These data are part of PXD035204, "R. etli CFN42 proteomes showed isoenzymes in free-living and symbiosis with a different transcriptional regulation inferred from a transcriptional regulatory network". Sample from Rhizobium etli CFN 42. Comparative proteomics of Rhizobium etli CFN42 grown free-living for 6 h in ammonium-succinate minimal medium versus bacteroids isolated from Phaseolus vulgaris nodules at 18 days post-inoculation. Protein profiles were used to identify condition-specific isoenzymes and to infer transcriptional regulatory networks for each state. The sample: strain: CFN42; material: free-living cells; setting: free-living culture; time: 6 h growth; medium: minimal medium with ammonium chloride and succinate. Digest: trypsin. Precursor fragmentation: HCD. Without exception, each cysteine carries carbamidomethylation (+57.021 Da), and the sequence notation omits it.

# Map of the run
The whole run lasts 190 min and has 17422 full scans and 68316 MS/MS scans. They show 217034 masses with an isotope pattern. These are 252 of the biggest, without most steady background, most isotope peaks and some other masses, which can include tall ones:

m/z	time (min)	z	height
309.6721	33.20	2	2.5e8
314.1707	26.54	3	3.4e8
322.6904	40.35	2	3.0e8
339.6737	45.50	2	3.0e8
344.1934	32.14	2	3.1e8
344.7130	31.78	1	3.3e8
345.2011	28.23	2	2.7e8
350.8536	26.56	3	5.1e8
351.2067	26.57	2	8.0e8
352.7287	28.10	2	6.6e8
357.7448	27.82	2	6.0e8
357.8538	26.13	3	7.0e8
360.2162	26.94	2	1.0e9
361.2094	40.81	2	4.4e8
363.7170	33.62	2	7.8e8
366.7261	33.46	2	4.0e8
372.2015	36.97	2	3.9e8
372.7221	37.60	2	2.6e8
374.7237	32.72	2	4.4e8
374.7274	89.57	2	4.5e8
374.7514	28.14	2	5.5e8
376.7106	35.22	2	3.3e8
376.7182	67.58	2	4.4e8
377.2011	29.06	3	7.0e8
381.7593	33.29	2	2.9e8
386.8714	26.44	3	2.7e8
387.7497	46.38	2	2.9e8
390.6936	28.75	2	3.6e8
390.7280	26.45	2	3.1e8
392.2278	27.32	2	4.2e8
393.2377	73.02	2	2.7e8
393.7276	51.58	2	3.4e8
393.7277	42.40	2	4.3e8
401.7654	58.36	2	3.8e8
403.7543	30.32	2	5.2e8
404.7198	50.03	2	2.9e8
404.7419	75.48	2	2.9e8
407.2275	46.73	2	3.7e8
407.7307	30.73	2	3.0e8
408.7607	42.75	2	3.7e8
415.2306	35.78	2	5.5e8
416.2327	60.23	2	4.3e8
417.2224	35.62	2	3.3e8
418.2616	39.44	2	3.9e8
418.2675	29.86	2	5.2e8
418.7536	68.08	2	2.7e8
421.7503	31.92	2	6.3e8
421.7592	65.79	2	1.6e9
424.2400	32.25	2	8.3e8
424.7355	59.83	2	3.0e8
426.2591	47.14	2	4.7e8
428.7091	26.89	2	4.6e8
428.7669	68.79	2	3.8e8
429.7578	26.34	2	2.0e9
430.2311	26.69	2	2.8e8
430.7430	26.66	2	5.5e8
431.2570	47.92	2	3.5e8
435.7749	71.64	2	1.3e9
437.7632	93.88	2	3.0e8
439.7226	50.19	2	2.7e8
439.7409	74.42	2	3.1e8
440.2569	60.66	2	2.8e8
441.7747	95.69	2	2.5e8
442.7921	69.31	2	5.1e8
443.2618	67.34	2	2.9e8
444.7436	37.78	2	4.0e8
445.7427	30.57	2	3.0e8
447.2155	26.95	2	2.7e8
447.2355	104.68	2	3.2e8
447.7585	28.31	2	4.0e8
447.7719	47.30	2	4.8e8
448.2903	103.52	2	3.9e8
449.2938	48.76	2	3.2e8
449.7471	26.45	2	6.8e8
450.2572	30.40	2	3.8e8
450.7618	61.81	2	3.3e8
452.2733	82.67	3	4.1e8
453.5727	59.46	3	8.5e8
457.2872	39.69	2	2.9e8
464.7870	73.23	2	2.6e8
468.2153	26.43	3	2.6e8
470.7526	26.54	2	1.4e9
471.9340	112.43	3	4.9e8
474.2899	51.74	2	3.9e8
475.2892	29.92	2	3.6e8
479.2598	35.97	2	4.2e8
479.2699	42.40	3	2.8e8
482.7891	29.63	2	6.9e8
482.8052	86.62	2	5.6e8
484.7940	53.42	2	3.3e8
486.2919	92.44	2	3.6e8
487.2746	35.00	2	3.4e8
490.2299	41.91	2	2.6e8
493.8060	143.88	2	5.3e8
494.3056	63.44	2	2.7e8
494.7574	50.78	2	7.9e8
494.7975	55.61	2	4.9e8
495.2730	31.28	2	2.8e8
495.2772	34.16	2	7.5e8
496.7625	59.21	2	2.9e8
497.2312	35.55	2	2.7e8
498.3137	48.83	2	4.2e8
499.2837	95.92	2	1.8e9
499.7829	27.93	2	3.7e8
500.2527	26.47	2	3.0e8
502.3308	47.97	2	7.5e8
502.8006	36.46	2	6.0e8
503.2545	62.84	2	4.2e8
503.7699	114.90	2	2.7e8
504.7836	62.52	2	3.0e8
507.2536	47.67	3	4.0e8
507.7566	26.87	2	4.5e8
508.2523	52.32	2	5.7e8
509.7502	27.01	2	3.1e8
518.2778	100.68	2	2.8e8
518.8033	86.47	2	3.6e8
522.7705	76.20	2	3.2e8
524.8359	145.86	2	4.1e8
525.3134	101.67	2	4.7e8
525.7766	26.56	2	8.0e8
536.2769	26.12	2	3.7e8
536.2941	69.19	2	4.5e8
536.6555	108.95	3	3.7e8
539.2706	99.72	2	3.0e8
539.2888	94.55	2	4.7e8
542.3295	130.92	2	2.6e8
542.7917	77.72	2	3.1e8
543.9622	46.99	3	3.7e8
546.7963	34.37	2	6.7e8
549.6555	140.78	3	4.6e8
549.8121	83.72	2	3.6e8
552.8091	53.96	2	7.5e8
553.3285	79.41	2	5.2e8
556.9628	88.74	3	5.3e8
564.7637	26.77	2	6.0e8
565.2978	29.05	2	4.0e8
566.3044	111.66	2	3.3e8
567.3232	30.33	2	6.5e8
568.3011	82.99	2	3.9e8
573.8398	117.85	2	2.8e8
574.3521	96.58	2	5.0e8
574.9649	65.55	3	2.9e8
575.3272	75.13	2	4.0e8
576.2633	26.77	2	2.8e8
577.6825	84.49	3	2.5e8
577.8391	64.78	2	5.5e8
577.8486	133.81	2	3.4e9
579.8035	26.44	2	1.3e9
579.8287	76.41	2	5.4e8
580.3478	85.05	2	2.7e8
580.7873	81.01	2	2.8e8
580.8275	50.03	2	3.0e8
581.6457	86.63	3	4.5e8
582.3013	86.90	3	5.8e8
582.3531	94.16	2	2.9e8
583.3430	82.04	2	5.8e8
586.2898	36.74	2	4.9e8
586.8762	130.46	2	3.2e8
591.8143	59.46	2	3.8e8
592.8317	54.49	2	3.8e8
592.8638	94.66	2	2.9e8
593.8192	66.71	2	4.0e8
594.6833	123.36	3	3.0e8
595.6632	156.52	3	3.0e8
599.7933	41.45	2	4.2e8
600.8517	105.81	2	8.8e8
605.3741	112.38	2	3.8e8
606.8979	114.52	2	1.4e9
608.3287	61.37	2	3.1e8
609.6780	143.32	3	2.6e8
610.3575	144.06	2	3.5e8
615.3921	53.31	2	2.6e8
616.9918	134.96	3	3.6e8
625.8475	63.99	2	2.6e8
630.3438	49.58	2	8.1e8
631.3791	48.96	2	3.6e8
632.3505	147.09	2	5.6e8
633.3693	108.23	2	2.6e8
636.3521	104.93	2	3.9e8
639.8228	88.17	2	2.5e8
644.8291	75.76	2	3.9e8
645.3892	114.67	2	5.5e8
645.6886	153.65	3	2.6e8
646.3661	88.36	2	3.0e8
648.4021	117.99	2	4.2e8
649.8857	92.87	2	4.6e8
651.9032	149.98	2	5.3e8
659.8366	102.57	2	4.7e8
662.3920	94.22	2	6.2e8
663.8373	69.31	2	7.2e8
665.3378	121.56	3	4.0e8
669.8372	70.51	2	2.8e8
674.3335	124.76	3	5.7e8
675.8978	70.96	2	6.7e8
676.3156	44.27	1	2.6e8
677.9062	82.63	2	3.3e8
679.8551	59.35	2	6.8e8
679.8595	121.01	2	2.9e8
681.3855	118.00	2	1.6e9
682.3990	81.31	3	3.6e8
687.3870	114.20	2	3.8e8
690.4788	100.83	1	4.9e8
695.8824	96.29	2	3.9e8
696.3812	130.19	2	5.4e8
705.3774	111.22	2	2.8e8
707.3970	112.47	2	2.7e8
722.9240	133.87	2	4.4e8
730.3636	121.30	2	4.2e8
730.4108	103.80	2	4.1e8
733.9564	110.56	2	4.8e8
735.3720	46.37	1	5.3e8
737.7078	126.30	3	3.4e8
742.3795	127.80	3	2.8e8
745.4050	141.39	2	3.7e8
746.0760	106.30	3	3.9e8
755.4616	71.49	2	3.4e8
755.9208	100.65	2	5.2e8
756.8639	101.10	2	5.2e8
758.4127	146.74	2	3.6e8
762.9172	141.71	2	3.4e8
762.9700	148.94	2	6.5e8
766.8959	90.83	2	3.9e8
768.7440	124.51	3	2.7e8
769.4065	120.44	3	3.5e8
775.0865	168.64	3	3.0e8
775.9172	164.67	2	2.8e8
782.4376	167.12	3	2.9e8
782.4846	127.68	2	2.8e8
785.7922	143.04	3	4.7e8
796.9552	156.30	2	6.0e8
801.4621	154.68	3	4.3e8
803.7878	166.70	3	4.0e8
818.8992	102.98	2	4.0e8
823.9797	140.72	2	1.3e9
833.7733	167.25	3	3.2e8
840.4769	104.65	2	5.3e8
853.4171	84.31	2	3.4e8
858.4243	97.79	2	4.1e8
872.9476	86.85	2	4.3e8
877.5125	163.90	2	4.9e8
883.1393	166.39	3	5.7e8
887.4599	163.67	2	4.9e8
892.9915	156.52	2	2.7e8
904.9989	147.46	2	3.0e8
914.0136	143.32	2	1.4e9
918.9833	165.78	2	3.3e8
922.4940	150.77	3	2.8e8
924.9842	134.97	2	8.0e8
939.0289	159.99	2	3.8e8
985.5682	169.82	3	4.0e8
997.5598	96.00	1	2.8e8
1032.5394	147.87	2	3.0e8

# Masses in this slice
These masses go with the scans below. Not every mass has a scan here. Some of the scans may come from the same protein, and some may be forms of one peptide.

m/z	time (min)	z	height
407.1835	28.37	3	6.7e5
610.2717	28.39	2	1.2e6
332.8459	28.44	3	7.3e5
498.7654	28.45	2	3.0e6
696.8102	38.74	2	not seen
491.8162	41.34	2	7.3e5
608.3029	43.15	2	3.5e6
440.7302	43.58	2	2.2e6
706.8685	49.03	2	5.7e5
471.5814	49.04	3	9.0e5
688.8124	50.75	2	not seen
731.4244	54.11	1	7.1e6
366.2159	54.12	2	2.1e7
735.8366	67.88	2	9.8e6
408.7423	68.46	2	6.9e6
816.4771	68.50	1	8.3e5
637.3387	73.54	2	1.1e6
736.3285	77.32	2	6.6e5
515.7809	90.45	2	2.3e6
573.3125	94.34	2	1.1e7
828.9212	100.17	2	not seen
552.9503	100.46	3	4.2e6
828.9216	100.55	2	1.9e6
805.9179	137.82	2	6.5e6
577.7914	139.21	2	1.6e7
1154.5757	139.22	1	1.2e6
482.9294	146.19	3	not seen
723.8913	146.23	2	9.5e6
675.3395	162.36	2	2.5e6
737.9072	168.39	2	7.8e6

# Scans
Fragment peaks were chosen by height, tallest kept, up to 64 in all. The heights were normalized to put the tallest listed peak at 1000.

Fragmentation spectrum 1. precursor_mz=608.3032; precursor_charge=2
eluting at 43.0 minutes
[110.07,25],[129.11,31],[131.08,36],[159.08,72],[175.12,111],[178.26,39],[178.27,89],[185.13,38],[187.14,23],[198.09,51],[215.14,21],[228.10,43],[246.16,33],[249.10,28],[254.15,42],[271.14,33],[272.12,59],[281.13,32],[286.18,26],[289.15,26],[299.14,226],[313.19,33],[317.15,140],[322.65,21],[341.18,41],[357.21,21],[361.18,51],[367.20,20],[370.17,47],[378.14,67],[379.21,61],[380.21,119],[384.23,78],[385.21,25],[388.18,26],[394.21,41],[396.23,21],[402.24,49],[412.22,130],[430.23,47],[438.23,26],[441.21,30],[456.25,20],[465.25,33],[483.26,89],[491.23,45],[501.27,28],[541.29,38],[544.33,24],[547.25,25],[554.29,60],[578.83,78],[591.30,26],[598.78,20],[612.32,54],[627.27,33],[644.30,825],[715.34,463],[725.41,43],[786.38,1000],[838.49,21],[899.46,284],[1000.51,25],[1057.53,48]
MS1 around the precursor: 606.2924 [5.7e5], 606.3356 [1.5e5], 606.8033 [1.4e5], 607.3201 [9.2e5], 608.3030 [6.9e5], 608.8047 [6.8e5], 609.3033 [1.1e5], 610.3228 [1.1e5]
Peptide candidates:
1. ASGTIAAPGEGER, 0.99
Peak identities:
175.12 → y1
361.18 → y3
547.25 → y5
644.30 → y6
322.65 → y6^2
715.34 → y7
786.38 → y8
899.46 → y9
1000.51 → y10
1057.53 → y11
159.08 → b2
317.15 → b4
430.23 → b5
501.27 → b6
627.27 → y6-NH3
198.09 → b3-H2O
299.14 → b4-H2O
412.22 → b5-H2O
483.26 → b6-H2O
554.29 → b7-H2O
131.08 → a2
289.15 → a4
402.24 → a5
185.13 → int(IA)
187.14 → int(TI-CO)
215.14 → int(TI)
286.18 → int(TIA)
357.21 → int(TIAA)

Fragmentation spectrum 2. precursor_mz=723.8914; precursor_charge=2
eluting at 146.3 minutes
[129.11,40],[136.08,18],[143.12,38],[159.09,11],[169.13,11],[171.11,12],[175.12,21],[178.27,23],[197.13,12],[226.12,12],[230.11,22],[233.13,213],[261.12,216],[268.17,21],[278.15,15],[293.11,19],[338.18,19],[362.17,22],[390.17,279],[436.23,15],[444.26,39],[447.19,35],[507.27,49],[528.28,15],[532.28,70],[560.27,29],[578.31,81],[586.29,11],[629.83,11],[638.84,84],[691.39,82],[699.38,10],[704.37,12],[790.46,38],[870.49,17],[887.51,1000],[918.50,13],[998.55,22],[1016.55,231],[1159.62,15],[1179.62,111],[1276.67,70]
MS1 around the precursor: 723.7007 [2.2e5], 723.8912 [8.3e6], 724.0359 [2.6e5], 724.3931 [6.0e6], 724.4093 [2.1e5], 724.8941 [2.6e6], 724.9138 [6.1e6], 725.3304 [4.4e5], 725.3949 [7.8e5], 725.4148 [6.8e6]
Peptide candidates:
1. GLPYEPVLAANFR, 0.99
Peak identities:
175.12 → y1
436.23 → y3
507.27 → y4
578.31 → y5
691.39 → y6
790.46 → y7
887.51 → y8
444.26 → y8^2
1016.55 → y9
1179.62 → y10
1276.67 → y11
638.84 → y11^2
171.11 → b2
268.17 → b3
560.27 → b5
870.49 → y8-NH3
998.55 → y9-H2O
629.83 → y11-H2O^2
143.12 → a2
532.28 → a5
169.13 → int(PV-CO)
197.13 → int(PV)
233.13 → int(PY-CO)
261.12 → int(PY)
293.11 → int(YE)
390.17 → int(PYE)
586.29 → int(PYEPV)
136.08 → imm Y

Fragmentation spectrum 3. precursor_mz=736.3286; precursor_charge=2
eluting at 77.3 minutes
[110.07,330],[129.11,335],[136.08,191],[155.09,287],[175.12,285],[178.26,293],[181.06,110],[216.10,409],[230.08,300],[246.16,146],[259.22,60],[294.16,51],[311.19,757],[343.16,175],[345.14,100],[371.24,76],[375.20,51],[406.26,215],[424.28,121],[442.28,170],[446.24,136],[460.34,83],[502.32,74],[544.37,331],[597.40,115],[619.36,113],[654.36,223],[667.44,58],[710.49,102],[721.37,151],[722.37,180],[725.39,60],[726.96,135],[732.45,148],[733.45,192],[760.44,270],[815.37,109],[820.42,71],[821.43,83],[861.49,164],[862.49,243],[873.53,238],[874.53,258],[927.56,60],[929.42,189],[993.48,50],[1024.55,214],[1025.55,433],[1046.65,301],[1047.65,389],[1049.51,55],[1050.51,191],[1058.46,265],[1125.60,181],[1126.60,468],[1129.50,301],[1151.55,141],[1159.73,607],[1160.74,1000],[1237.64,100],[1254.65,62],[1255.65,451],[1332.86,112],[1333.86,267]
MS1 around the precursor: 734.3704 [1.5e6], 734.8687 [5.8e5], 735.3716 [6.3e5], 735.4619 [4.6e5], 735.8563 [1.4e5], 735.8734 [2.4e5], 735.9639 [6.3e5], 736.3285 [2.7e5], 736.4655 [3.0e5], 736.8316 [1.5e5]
Peptide candidates:
1. DNLAEN(deam)CPDAPVR, 0.90
Peak identities:
175.12 → y1
371.24 → y3
442.28 → y4
654.36 → y6
929.42 → y8
1058.46 → y9
1129.50 → y10
230.08 → b2
343.16 → b3

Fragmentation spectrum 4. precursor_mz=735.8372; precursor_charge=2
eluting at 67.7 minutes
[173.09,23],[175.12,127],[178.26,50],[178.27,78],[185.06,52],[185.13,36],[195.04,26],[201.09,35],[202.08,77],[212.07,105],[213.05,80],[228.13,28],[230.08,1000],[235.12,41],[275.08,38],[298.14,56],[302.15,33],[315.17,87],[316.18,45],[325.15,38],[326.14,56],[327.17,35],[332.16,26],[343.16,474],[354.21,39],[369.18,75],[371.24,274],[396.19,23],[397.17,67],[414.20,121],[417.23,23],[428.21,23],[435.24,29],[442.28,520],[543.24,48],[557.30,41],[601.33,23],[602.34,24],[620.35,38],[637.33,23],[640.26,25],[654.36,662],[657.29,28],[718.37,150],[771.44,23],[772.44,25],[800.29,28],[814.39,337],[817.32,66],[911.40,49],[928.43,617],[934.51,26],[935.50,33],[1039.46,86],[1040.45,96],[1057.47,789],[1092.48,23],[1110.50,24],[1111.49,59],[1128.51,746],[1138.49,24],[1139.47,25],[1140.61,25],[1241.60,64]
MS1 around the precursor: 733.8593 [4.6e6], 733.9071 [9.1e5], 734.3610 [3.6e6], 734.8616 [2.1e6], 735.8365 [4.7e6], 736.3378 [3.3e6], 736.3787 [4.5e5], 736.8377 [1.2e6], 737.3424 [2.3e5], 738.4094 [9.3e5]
Against scan 3, the neutral mass is about 0.98 Da lighter. Recurring here: that scan's b2, b3, y1, y3, y4 and y6. Moved by the same mass: that scan's y8 to 928.43, y9 to 1057.47, y10 to 1128.51.
Peptide candidates:
1. DNLAENCPDAPVR, 0.99
Peak identities:
175.12 → y1
371.24 → y3
442.28 → y4
557.30 → y5
654.36 → y6
814.39 → y7
928.43 → y8
1057.47 → y9
1128.51 → y10
1241.60 → y11
230.08 → b2
343.16 → b3
414.20 → b4
543.24 → b5
657.29 → b6
817.32 → b7
354.21 → y3-NH3
637.33 → y6-NH3
911.40 → y8-NH3
1039.46 → y9-H2O
1040.45 → y9-NH3
1110.50 → y10-H2O
1111.49 → y10-NH3
212.07 → b2-H2O
213.05 → b2-NH3
325.15 → b3-H2O
326.14 → b3-NH3
396.19 → b4-H2O
397.17 → b4-NH3
640.26 → b6-NH3
800.29 → b7-NH3
202.08 → a2
315.17 → a3
173.09 → int(AE-CO)
185.13 → int(LA)
201.09 → int(AE)
228.13 → int(NL)
275.08 → int(NC)
428.21 → int(NLAE)

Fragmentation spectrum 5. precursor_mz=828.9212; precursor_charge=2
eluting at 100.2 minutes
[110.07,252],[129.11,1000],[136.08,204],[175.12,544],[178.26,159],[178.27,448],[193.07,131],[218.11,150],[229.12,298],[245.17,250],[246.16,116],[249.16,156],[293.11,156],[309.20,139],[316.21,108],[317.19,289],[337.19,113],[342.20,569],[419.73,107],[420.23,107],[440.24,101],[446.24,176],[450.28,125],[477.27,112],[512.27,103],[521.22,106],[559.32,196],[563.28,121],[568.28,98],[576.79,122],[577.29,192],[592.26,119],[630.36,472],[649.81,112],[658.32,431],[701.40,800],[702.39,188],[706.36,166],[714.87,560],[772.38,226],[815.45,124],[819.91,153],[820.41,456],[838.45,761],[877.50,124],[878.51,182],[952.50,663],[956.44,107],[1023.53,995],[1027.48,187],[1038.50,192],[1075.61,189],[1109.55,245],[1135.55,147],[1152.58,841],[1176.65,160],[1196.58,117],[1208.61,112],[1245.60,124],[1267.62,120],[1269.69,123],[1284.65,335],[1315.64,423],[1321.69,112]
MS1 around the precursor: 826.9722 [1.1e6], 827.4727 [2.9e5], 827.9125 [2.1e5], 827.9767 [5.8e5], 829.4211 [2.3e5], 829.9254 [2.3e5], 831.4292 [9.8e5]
Peptide candidates:
1. LDLYEANHAALEAAR, 0.99
Peak identities:
175.12 → y1
246.16 → y2
317.19 → y3
446.24 → y4
559.32 → y5
630.36 → y6
701.40 → y7
838.45 → y8
419.73 → y8^2
952.50 → y9
1023.53 → y10
512.27 → y10^2
1152.58 → y11
576.79 → y11^2
1315.64 → y12
658.32 → y12^2
714.87 → y13^2
772.38 → y14^2
229.12 → b2
342.20 → b3
956.44 → b8
1027.48 → b9
1135.55 → y11-NH3
568.28 → y11-NH3^2
649.81 → y12-NH3^2
819.91 → precursor-H2O^2
820.41 → precursor-NH3^2
293.11 → int(YE)
521.22 → int(DLYE)
110.07 → imm H
136.08 → imm Y
420.23 → y8^2 isotope

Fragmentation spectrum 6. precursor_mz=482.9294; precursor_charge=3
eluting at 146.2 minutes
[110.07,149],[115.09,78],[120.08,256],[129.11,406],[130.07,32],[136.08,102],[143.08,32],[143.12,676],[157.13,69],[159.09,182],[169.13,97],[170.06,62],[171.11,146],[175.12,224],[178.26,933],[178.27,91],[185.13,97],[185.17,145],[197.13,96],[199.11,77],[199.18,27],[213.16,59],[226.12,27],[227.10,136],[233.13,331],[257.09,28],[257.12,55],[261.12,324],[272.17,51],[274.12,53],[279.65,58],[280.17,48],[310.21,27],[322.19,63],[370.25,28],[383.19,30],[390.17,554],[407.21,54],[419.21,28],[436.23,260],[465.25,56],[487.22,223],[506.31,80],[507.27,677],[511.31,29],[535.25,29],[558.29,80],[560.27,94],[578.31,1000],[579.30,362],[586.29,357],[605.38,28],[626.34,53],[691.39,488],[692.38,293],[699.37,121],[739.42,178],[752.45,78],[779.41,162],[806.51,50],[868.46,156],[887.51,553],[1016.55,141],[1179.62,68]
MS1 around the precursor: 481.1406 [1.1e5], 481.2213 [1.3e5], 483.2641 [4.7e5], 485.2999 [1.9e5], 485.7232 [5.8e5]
Same neutral mass as scan 2, in a different charge state and at about the same time. The peaks in common include that scan's y1, y3, y4, y5, y6, y8, y9 and y10.
Peptide candidates:
1. GLPYEPVLAANFR, 0.99
Peak identities:
175.12 → y1
322.19 → y2
436.23 → y3
507.27 → y4
578.31 → y5
691.39 → y6
887.51 → y8
1016.55 → y9
1179.62 → y10
171.11 → b2
560.27 → b5
419.21 → y3-NH3
143.12 → a2
115.09 → int(AA-CO)
143.08 → int(AA)
157.13 → int(LA-CO)
169.13 → int(PV-CO)
185.13 → int(LA)
185.17 → int(VL-CO)
197.13 → int(PV)
199.11 → int(EP-CO)
213.16 → int(VL)
227.10 → int(EP)
233.13 → int(PY-CO)
257.12 → int(AAN)
261.12 → int(PY)
310.21 → int(PVL)
390.17 → int(PYE)
487.22 → int(PYEP)
586.29 → int(PYEPV)
699.37 → int(PYEPVL)
120.08 → imm F
136.08 → imm Y

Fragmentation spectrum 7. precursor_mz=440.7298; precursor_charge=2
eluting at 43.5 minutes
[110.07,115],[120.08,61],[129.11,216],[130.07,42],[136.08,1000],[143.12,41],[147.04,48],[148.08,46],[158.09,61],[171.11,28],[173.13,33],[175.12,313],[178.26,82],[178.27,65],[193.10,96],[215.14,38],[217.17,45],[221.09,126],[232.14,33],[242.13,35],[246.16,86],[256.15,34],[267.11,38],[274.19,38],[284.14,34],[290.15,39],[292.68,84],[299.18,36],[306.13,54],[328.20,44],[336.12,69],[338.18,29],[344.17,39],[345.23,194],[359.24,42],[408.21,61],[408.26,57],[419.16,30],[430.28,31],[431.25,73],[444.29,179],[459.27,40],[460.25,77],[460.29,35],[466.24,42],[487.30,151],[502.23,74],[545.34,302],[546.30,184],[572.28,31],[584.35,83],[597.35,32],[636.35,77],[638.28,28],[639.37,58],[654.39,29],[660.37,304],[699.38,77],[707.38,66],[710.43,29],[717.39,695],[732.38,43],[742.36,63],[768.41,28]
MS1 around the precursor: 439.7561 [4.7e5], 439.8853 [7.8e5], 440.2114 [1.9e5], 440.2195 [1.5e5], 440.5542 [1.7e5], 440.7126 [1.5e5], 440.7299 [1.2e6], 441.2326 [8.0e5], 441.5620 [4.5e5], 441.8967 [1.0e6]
Peptide candidates:
1. YGDTVAVR, 0.99
Peak identities:
175.12 → y1
274.19 → y2
345.23 → y3
444.29 → y4
545.34 → y5
660.37 → y6
717.39 → y7
221.09 → b2
336.12 → b3
158.09 → y1-NH3
328.20 → y3-NH3
699.38 → y7-H2O
419.16 → b4-H2O
193.10 → a2
143.12 → int(VA-CO)
171.11 → int(VA)
136.08 → imm Y

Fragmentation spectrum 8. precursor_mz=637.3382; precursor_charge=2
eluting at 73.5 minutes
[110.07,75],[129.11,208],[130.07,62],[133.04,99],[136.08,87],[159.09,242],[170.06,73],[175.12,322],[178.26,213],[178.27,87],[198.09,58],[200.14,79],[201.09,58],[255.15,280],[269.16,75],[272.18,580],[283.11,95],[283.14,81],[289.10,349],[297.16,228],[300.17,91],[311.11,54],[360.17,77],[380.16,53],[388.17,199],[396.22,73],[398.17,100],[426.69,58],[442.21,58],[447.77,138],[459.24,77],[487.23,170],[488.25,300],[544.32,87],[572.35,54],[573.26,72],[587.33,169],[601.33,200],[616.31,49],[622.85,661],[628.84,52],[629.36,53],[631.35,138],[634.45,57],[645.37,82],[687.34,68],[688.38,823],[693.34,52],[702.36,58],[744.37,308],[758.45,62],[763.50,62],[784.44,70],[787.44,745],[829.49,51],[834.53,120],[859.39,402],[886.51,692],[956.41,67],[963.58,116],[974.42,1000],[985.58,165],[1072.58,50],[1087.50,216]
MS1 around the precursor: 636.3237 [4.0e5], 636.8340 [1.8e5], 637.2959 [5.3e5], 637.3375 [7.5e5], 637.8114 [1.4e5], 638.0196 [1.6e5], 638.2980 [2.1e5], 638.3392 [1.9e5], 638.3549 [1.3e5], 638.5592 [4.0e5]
Peptide candidates:
1. AGCVVVGSGAAGLR, 0.99
Peak identities:
175.12 → y1
544.32 → y6
631.35 → y7
688.38 → y8
787.44 → y9
886.51 → y10
985.58 → y11
289.10 → b3
388.17 → b4
487.23 → b5
360.17 → a4
459.24 → a5
133.04 → imm C(cam)

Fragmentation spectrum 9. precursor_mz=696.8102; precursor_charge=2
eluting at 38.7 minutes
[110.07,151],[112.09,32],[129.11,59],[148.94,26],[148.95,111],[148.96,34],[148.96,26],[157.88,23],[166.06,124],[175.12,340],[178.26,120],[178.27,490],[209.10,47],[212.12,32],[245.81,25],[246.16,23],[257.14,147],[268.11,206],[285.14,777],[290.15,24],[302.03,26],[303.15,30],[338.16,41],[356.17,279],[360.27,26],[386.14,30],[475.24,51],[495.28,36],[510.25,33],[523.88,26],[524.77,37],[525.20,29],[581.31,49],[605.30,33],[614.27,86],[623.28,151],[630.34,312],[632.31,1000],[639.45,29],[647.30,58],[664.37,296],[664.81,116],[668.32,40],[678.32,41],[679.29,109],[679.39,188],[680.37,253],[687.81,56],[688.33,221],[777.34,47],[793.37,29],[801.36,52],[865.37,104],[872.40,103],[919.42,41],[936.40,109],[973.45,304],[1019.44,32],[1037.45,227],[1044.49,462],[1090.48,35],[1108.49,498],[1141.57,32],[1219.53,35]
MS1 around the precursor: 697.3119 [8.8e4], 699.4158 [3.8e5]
Peptide candidates:
1. FHATAGM(ox)FSHDR, 0.99
Peak identities:
175.12 → y1
290.15 → y2
865.37 → y7
936.40 → y8
1037.45 → y9
1108.49 → y10
623.28 → y11^2
285.14 → b2
356.17 → b3
801.36 → y7-CH4SO
872.40 → y8-CH4SO
973.45 → y9-CH4SO
1019.44 → y9-H2O
1044.49 → y10-CH4SO
1090.48 → y10-H2O
614.27 → y11-H2O^2
338.16 → b3-H2O
510.25 → b5-H2O
668.32 → b7-CH4SO
257.14 → a2
664.81 → precursor-CH4SO^2
687.81 → precursor-H2O^2
110.07 → imm H
112.09 → imm R-NH3

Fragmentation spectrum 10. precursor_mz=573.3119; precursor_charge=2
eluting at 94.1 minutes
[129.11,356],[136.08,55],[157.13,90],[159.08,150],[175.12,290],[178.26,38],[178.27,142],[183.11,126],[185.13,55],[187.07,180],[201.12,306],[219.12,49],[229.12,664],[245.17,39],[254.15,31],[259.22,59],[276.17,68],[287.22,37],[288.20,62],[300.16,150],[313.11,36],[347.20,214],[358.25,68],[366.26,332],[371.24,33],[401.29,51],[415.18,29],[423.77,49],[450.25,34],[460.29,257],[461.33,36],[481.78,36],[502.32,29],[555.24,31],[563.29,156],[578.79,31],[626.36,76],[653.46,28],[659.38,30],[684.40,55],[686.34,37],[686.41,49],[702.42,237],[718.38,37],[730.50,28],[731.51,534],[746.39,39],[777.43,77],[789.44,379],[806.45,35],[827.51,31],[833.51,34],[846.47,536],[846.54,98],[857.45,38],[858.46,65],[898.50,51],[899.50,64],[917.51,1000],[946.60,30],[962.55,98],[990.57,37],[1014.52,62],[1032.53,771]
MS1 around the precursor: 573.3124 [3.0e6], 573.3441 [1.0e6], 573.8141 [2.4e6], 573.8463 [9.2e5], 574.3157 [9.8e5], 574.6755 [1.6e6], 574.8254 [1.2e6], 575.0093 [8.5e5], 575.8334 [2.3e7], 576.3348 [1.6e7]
Peptide candidates:
1. IDAGSELLATR, 0.99
Peak identities:
175.12 → y1
276.17 → y2
347.20 → y3
460.29 → y4
702.42 → y6
789.44 → y7
846.47 → y8
917.51 → y9
1032.53 → y10
229.12 → b2
300.16 → b3
686.34 → b7
684.40 → y6-H2O
899.50 → y9-H2O
450.25 → y9-H2O^2
1014.52 → y10-H2O
555.24 → b6-H2O
201.12 → a2
157.13 → int(LA-CO)
159.08 → int(DA-CO)
185.13 → int(LA)
187.07 → int(DA)

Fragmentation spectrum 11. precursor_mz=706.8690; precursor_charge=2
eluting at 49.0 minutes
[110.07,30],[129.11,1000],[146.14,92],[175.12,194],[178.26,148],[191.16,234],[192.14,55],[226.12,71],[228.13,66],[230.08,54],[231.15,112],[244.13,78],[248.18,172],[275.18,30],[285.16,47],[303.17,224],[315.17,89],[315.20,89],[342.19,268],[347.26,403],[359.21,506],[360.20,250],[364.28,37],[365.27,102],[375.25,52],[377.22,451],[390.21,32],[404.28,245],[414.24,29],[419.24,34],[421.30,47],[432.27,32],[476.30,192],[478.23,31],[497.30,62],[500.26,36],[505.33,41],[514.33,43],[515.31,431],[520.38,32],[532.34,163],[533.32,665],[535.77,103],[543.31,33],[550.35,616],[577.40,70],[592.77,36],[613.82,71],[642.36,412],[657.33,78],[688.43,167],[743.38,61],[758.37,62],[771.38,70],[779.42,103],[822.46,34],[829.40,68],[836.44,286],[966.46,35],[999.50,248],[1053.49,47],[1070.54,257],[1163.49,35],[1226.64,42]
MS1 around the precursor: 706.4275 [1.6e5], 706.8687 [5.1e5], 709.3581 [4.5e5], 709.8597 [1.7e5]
Peptide candidates:
1. VSGVAYGHPAEAVR, 0.99
Peak identities:
175.12 → y1
642.36 → y6
779.42 → y7
390.21 → y7^2
836.44 → y8
999.50 → y9
500.26 → y9^2
1070.54 → y10
535.77 → y10^2
1226.64 → y12
613.82 → y12^2
657.33 → y13^2
244.13 → b3
414.24 → b5
771.38 → b8
226.12 → b3-H2O
743.38 → a8
228.13 → int(GVA)
315.17 → int(SGVA)
110.07 → imm H

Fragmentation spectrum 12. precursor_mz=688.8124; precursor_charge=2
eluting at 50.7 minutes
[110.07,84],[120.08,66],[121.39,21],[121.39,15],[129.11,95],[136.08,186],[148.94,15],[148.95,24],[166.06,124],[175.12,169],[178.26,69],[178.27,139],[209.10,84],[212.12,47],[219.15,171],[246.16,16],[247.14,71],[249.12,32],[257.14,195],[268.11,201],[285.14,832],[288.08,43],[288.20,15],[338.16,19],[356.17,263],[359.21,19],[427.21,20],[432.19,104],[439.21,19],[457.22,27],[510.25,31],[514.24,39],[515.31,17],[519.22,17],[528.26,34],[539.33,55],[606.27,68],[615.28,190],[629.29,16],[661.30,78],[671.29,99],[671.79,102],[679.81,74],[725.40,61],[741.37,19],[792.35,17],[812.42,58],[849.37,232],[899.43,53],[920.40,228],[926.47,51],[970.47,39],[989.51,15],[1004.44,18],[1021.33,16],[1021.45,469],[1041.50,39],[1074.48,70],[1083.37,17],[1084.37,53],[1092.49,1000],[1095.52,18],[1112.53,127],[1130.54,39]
Relative to scan 9, this peptide measures about 16.00 Da lighter. Shared peaks include scan 9's b2, b3 and y1. Moved by the same mass, divided by the ion's charge: that scan's y7 to 849.37, y8 to 920.40, y9 to 1021.45, y10 to 1092.49, y11^2 to 615.28.
Peptide candidates:
1. FHATAGMFSHDR, 0.99
Peak identities:
175.12 → y1
427.21 → y3
514.24 → y4
661.30 → y5
792.35 → y6
849.37 → y7
920.40 → y8
1021.45 → y9
1092.49 → y10
615.28 → y11^2
285.14 → b2
356.17 → b3
457.22 → b4
528.26 → b5
1074.48 → y10-H2O
606.27 → y11-H2O^2
338.16 → b3-H2O
439.21 → b4-H2O
510.25 → b5-H2O
257.14 → a2
679.81 → precursor-H2O^2
209.10 → int(HA)
110.07 → imm H
120.08 → imm F

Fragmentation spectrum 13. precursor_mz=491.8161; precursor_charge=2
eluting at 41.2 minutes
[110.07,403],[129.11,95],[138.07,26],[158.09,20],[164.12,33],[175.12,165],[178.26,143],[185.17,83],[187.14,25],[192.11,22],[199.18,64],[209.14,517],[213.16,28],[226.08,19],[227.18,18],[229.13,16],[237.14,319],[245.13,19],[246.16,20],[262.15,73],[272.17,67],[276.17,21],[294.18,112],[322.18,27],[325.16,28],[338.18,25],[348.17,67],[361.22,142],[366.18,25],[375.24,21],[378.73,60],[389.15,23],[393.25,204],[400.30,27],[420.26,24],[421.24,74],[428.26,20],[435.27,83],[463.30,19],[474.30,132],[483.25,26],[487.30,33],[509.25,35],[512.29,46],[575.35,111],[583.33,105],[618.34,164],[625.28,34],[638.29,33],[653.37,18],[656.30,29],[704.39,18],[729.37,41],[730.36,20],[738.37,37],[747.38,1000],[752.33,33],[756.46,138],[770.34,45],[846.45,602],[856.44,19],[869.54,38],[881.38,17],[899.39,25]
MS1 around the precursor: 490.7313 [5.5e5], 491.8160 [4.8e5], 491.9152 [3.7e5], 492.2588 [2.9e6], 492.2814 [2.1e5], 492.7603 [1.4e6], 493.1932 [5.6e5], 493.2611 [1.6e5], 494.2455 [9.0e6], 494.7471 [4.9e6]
Peptide candidates: no peptide assigned
Part of the spectrum fits: HVEMQIAR (2+, m/z 492.26): y1 175.12, b2 237.14, y2 246.16, b3 366.18, y4 487.30, y5 618.34, b5 625.28, b6 738.37, y6 747.38, y7 846.45

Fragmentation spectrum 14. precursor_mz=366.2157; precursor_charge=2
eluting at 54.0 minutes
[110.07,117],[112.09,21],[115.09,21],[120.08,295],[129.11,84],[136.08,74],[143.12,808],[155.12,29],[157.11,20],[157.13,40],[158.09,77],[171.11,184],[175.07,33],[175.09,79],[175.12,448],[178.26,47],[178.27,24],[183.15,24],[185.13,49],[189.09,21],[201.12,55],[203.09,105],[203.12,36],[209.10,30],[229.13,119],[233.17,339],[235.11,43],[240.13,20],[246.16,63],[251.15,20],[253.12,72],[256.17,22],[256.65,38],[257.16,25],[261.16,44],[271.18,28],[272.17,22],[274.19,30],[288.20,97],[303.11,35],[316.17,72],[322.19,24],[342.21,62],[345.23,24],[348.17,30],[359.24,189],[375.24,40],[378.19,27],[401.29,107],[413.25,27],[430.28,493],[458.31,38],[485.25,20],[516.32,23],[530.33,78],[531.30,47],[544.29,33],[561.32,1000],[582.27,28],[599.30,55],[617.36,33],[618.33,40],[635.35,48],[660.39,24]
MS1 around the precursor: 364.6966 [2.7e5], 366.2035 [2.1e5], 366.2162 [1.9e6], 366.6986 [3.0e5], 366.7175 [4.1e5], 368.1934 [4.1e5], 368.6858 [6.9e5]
Peptide candidates:
1. AVMALAR, 0.99
Peak identities:
175.12 → y1
246.16 → y2
359.24 → y3
430.28 → y4
561.32 → y5
660.39 → y6
171.11 → b2
157.11 → y1-H2O
158.09 → y1-NH3
229.13 → y2-NH3
342.21 → y3-NH3
413.25 → y4-NH3
544.29 → y5-NH3
143.12 → a2
157.13 → int(AL-CO)
175.09 → int(MA-CO)
185.13 → int(AL)
203.09 → int(MA)
256.17 → int(ALA)
316.17 → int(MAL)
112.09 → imm R-NH3

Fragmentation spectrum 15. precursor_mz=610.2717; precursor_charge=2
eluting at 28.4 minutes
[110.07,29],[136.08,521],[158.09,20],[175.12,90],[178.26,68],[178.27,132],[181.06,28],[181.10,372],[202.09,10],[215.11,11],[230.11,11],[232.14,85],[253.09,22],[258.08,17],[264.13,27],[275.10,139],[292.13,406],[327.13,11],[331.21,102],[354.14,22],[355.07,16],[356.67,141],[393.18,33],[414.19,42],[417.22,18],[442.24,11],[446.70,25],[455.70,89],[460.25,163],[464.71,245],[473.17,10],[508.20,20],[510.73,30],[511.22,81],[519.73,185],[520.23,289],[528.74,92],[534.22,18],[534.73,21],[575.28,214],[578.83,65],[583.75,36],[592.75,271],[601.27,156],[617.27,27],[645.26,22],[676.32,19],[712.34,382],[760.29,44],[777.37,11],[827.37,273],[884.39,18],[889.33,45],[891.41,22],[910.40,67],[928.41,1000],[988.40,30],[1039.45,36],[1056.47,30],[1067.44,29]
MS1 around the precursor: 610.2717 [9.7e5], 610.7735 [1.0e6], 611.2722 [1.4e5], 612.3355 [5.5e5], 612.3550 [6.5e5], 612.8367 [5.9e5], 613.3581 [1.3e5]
Peptide candidates:
1. YQTDHDEVGR, 0.99
Peak identities:
175.12 → y1
232.14 → y2
331.21 → y3
460.25 → y4
575.28 → y5
712.34 → y6
356.67 → y6^2
827.37 → y7
414.19 → y7^2
928.41 → y8
464.71 → y8^2
1056.47 → y9
528.74 → y9^2
292.13 → b2
393.18 → b3
508.20 → b4
645.26 → b5
760.29 → b6
889.33 → b7
988.40 → b8
158.09 → y1-NH3
215.11 → y2-NH3
442.24 → y4-H2O
910.40 → y8-H2O
455.70 → y8-H2O^2
1039.45 → y9-NH3
519.73 → y9-H2O^2
520.23 → y9-NH3^2
275.10 → b2-NH3
264.13 → a2
617.27 → a5
601.27 → precursor-H2O^2
230.11 → int(QT)
253.09 → int(DH)
354.14 → int(TDH)
110.07 → imm H
136.08 → imm Y

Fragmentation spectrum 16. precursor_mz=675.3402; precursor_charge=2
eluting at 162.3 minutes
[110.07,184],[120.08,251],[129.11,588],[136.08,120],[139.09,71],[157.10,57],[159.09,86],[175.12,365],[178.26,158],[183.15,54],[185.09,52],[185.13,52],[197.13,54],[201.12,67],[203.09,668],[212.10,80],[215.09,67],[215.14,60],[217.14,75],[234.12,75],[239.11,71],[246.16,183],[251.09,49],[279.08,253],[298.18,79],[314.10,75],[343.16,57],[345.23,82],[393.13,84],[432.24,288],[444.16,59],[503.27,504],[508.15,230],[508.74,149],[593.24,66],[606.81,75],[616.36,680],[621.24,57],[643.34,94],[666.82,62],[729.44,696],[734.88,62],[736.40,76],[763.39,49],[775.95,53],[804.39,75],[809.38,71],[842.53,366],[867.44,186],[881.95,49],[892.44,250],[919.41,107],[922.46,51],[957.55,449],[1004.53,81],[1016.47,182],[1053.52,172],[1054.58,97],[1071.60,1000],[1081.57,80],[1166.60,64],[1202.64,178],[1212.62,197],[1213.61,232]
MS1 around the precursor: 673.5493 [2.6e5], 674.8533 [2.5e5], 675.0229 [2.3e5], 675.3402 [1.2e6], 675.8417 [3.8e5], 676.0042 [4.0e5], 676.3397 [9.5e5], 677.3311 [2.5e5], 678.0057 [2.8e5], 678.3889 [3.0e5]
Peptide candidates:
1. M(ox)MNDLLLAWAR, 0.95
Peak identities:
175.12 → y1
246.16 → y2
432.24 → y3
503.27 → y4
616.36 → y5
729.44 → y6
842.53 → y7
957.55 → y8
1071.60 → y9
1202.64 → y10
279.08 → b2
393.13 → b3
508.15 → b4
621.24 → b5
1054.58 → y9-NH3
215.09 → b2-CH4SO
444.16 → b4-CH4SO
251.09 → a2
593.24 → a5
643.34 → precursor-CH4SO^2
185.13 → int(LA)
343.16 → int(NDL)
159.09 → imm W

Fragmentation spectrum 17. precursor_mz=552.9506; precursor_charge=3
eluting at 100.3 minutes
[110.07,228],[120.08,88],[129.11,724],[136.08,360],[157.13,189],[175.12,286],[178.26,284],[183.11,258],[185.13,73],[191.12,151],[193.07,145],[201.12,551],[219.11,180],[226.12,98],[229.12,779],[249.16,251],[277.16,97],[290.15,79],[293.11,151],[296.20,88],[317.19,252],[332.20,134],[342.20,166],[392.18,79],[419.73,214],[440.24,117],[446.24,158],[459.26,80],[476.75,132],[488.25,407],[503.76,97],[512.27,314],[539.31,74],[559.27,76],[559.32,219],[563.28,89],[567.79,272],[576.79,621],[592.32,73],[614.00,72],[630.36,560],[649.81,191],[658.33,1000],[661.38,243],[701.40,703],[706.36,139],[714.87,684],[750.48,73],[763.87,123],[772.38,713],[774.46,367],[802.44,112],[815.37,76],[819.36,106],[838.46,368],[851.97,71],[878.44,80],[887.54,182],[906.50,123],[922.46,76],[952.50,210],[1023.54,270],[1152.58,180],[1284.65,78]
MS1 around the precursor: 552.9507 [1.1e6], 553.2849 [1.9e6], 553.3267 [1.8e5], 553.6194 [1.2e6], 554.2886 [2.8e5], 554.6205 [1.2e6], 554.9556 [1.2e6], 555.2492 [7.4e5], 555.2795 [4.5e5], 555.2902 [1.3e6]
The same neutral mass as scan 5, in a different charge state and at about the same time. Shared peaks include scan 5's y9, y10, y10^2, y11, y11^2, y12^2, y13^2 and y14^2.
Peptide candidates:
1. LDLYEANHAALEAAR, 0.99
Peak identities:
175.12 → y1
317.19 → y3
446.24 → y4
559.32 → y5
630.36 → y6
701.40 → y7
838.46 → y8
419.73 → y8^2
952.50 → y9
476.75 → y9^2
1023.54 → y10
512.27 → y10^2
1152.58 → y11
576.79 → y11^2
658.33 → y12^2
714.87 → y13^2
772.38 → y14^2
229.12 → b2
342.20 → b3
503.76 → y10-NH3^2
567.79 → y11-H2O^2
649.81 → y12-NH3^2
763.87 → y14-NH3^2
201.12 → a2
157.13 → int(AL-CO)
185.13 → int(AL)
249.16 → int(LY-CO)
277.16 → int(LY)
293.11 → int(YE)
392.18 → int(DLY)
110.07 → imm H
136.08 → imm Y

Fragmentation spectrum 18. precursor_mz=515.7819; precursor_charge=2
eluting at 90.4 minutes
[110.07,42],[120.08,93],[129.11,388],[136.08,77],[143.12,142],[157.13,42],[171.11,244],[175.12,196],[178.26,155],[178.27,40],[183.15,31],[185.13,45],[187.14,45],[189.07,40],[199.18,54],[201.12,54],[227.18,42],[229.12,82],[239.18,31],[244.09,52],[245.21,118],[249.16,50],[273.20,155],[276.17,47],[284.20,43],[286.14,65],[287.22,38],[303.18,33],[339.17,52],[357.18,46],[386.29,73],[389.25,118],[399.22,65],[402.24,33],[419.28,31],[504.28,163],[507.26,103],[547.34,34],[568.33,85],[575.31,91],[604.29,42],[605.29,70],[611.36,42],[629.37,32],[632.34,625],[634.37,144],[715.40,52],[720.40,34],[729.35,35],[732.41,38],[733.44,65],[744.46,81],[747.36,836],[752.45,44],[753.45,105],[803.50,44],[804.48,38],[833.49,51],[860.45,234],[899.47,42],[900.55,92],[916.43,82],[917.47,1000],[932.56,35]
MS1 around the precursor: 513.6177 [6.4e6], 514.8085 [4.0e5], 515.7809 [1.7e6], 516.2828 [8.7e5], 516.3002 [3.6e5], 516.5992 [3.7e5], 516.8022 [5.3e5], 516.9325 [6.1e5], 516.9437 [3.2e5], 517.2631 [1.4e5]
Peptide candidates:
1. IGLDGADITR, 0.99
Peak identities:
175.12 → y1
276.17 → y2
389.25 → y3
504.28 → y4
575.31 → y5
632.34 → y6
747.36 → y7
860.45 → y8
917.47 → y9
171.11 → b2
284.20 → b3
399.22 → b4
729.35 → y7-H2O
899.47 → y9-H2O
143.12 → a2
201.12 → int(LD-CO)
229.12 → int(LD)
244.09 → int(DGA)
286.14 → int(GLD)
357.18 → int(LDGA)

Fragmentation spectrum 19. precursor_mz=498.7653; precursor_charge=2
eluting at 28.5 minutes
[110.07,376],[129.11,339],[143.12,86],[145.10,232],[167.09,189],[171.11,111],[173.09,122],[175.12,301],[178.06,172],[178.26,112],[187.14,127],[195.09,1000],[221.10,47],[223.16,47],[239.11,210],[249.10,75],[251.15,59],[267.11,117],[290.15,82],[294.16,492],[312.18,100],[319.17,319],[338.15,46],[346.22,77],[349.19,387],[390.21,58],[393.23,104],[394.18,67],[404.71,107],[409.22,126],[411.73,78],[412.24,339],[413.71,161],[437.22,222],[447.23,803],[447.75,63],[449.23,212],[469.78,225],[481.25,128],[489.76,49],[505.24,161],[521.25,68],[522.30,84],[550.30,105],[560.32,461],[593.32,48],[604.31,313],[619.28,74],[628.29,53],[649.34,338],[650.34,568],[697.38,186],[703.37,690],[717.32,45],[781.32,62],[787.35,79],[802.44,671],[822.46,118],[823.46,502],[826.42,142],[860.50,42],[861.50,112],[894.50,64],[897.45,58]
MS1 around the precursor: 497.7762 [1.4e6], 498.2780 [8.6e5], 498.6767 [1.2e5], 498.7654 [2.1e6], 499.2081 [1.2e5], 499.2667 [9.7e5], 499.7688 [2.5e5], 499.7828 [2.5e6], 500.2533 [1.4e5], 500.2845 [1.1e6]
Peptide candidates:
1. VAEHIGASGR, 0.99
Peak identities:
175.12 → y1
319.17 → y3
390.21 → y4
447.23 → y5
560.32 → y6
697.38 → y7
349.19 → y7^2
826.42 → y8
413.71 → y8^2
897.45 → y9
449.23 → y9^2
171.11 → b2
437.22 → b4
550.30 → b5
404.71 → y8-H2O^2
143.12 → a2
409.22 → a4
522.30 → a5
489.76 → precursor-H2O^2
338.15 → int(AEH)
110.07 → imm H

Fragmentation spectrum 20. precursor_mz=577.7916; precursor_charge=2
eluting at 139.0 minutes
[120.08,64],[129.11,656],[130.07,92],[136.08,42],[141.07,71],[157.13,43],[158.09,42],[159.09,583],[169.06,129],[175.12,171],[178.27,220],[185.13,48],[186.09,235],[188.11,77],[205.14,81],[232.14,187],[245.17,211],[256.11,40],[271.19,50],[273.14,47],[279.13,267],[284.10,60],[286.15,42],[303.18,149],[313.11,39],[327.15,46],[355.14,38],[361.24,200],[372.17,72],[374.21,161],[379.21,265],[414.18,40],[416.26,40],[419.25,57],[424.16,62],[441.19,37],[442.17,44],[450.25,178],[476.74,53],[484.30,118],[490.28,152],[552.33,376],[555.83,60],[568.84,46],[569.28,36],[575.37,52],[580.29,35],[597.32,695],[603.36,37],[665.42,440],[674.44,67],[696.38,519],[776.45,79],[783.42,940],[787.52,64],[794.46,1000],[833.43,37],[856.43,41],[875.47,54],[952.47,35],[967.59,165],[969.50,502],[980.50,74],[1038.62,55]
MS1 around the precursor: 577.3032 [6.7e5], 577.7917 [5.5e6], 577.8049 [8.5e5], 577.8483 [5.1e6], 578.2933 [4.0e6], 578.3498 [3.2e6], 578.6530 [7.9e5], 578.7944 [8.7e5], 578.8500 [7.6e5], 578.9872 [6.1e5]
Peptide candidates:
1. ANWSVFFQR, 0.99
Peak identities:
175.12 → y1
303.18 → y2
450.25 → y3
597.32 → y4
696.38 → y5
783.42 → y6
969.50 → y7
186.09 → b2
372.17 → b3
286.15 → y2-NH3
580.29 → y4-NH3
952.47 → y7-NH3
476.74 → y7-NH3^2
169.06 → b2-NH3
355.14 → b3-NH3
441.19 → b4-H2O
442.17 → b4-NH3
158.09 → a2
569.28 → precursor-NH3^2
120.08 → imm F
159.09 → imm W

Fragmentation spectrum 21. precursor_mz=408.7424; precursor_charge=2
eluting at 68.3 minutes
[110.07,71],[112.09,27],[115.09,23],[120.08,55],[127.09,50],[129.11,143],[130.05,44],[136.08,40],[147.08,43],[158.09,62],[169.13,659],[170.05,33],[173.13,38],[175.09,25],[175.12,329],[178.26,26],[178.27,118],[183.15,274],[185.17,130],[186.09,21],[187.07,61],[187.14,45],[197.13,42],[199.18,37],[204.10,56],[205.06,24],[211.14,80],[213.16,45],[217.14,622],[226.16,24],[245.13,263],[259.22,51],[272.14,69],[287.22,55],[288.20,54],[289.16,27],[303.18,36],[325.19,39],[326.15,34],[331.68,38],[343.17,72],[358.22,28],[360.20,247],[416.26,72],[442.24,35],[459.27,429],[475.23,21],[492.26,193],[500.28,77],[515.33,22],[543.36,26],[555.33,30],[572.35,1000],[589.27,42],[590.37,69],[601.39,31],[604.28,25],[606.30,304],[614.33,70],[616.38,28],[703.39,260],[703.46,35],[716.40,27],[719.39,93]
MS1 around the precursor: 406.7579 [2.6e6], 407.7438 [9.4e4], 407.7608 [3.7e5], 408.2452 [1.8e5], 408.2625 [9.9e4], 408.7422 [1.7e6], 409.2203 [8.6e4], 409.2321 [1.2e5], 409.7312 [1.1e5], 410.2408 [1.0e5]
Peptide candidates:
1. LMLVANR, 0.99
Peak identities:
175.12 → y1
289.16 → y2
360.20 → y3
459.27 → y4
572.35 → y5
703.39 → y6
245.13 → b2
358.22 → b3
158.09 → y1-NH3
272.14 → y2-NH3
343.17 → y3-NH3
442.24 → y4-NH3
555.33 → y5-NH3
217.14 → a2
185.17 → int(LV-CO)
186.09 → int(AN)
213.16 → int(LV)
112.09 → imm R-NH3

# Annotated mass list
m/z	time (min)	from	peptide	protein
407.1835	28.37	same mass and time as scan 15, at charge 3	YQTDHDEVGR	Oxidoreductase protein (Q2K9G1)
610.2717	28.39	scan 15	YQTDHDEVGR	Oxidoreductase protein (Q2K9G1)
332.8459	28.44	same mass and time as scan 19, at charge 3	VAEHIGASGR	Oxidoreductase protein (Q2K9G1)
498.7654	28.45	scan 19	VAEHIGASGR	Oxidoreductase protein (Q2K9G1)
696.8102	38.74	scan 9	FHATAGM(ox)FSHDR	Probable rRNA (Guanine-N2-)-methyltransferase, small subunit protein (Q2KE01)
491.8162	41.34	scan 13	unlabelled	-
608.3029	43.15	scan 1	ASGTIAAPGEGER	Probable rRNA (Guanine-N2-)-methyltransferase, small subunit protein (Q2KE01)
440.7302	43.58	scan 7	YGDTVAVR	potA
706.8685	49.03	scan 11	VSGVAYGHPAEAVR	Oxidoreductase protein (Q2K9G1)
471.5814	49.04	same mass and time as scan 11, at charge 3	VSGVAYGHPAEAVR	Oxidoreductase protein (Q2K9G1)
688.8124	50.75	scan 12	FHATAGMFSHDR	Probable rRNA (Guanine-N2-)-methyltransferase, small subunit protein (Q2KE01)
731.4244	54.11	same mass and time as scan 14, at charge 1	AVMALAR	Hypothetical conserved protein (Q2KBV1)
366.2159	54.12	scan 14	AVMALAR	Hypothetical conserved protein (Q2KBV1)
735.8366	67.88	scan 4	DNLAENCPDAPVR	Probable rRNA (Guanine-N2-)-methyltransferase, small subunit protein (Q2KE01)
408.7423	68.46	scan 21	LMLVANR	Probable rRNA (Guanine-N2-)-methyltransferase, small subunit protein (Q2KE01)
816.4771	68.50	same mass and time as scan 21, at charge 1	LMLVANR	Probable rRNA (Guanine-N2-)-methyltransferase, small subunit protein (Q2KE01)
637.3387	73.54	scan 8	AGCVVVGSGAAGLR	Oxidoreductase protein (Q2K9G1)
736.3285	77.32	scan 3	DNLAEN(deam)CPDAPVR	Probable rRNA (Guanine-N2-)-methyltransferase, small subunit protein (Q2KE01)
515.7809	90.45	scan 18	IGLDGADITR	potA
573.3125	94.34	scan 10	IDAGSELLATR	Probable rRNA (Guanine-N2-)-methyltransferase, small subunit protein (Q2KE01)
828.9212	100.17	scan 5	LDLYEANHAALEAAR	Probable rRNA (Guanine-N2-)-methyltransferase, small subunit protein (Q2KE01)
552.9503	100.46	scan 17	LDLYEANHAALEAAR	Probable rRNA (Guanine-N2-)-methyltransferase, small subunit protein (Q2KE01)
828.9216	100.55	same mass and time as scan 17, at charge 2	LDLYEANHAALEAAR	Probable rRNA (Guanine-N2-)-methyltransferase, small subunit protein (Q2KE01)
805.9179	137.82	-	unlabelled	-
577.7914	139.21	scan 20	ANWSVFFQR	Hypothetical conserved protein (Q2KBV1)
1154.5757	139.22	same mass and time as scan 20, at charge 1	ANWSVFFQR	Hypothetical conserved protein (Q2KBV1)
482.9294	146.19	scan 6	GLPYEPVLAANFR	Probable rRNA (Guanine-N2-)-methyltransferase, small subunit protein (Q2KE01)
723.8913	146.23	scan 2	GLPYEPVLAANFR	Probable rRNA (Guanine-N2-)-methyltransferase, small subunit protein (Q2KE01)
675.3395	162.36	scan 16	M(ox)MNDLLLAWAR	Hypothetical conserved protein (Q2KBV1)
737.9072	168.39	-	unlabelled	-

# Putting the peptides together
- Scans 1, 2, 3, 4, 5, 6, 9, 10, 12, 17 and 21: 7 peptides of Probable rRNA (Guanine-N2-)-methyltransferase, small subunit protein (RHE_CH00110, Q2KE01). These scans cover residues 14-26, 167-189, 222-249 and 301-320 of its 338 residues.
- Scans 7 and 18: 2 peptides of Spermidine/putrescine ABC transporter, ATP-binding protein (potA, Q2K4R1). These scans cover residues 15-22 and 62-71 of its 341 residues.
- Scans 8, 11, 15 and 19: 4 peptides of Oxidoreductase protein (RHE_CH01730, Q2K9G1). These scans cover residues 43-56, 152-161, 487-496 and 568-581 of its 698 residues.
- Scans 14, 16 and 20: 3 peptides of Hypothetical conserved protein (RHE_CH00874, Q2KBV1). These scans cover residues 155-165, 232-238 and 430-438 of its 610 residues.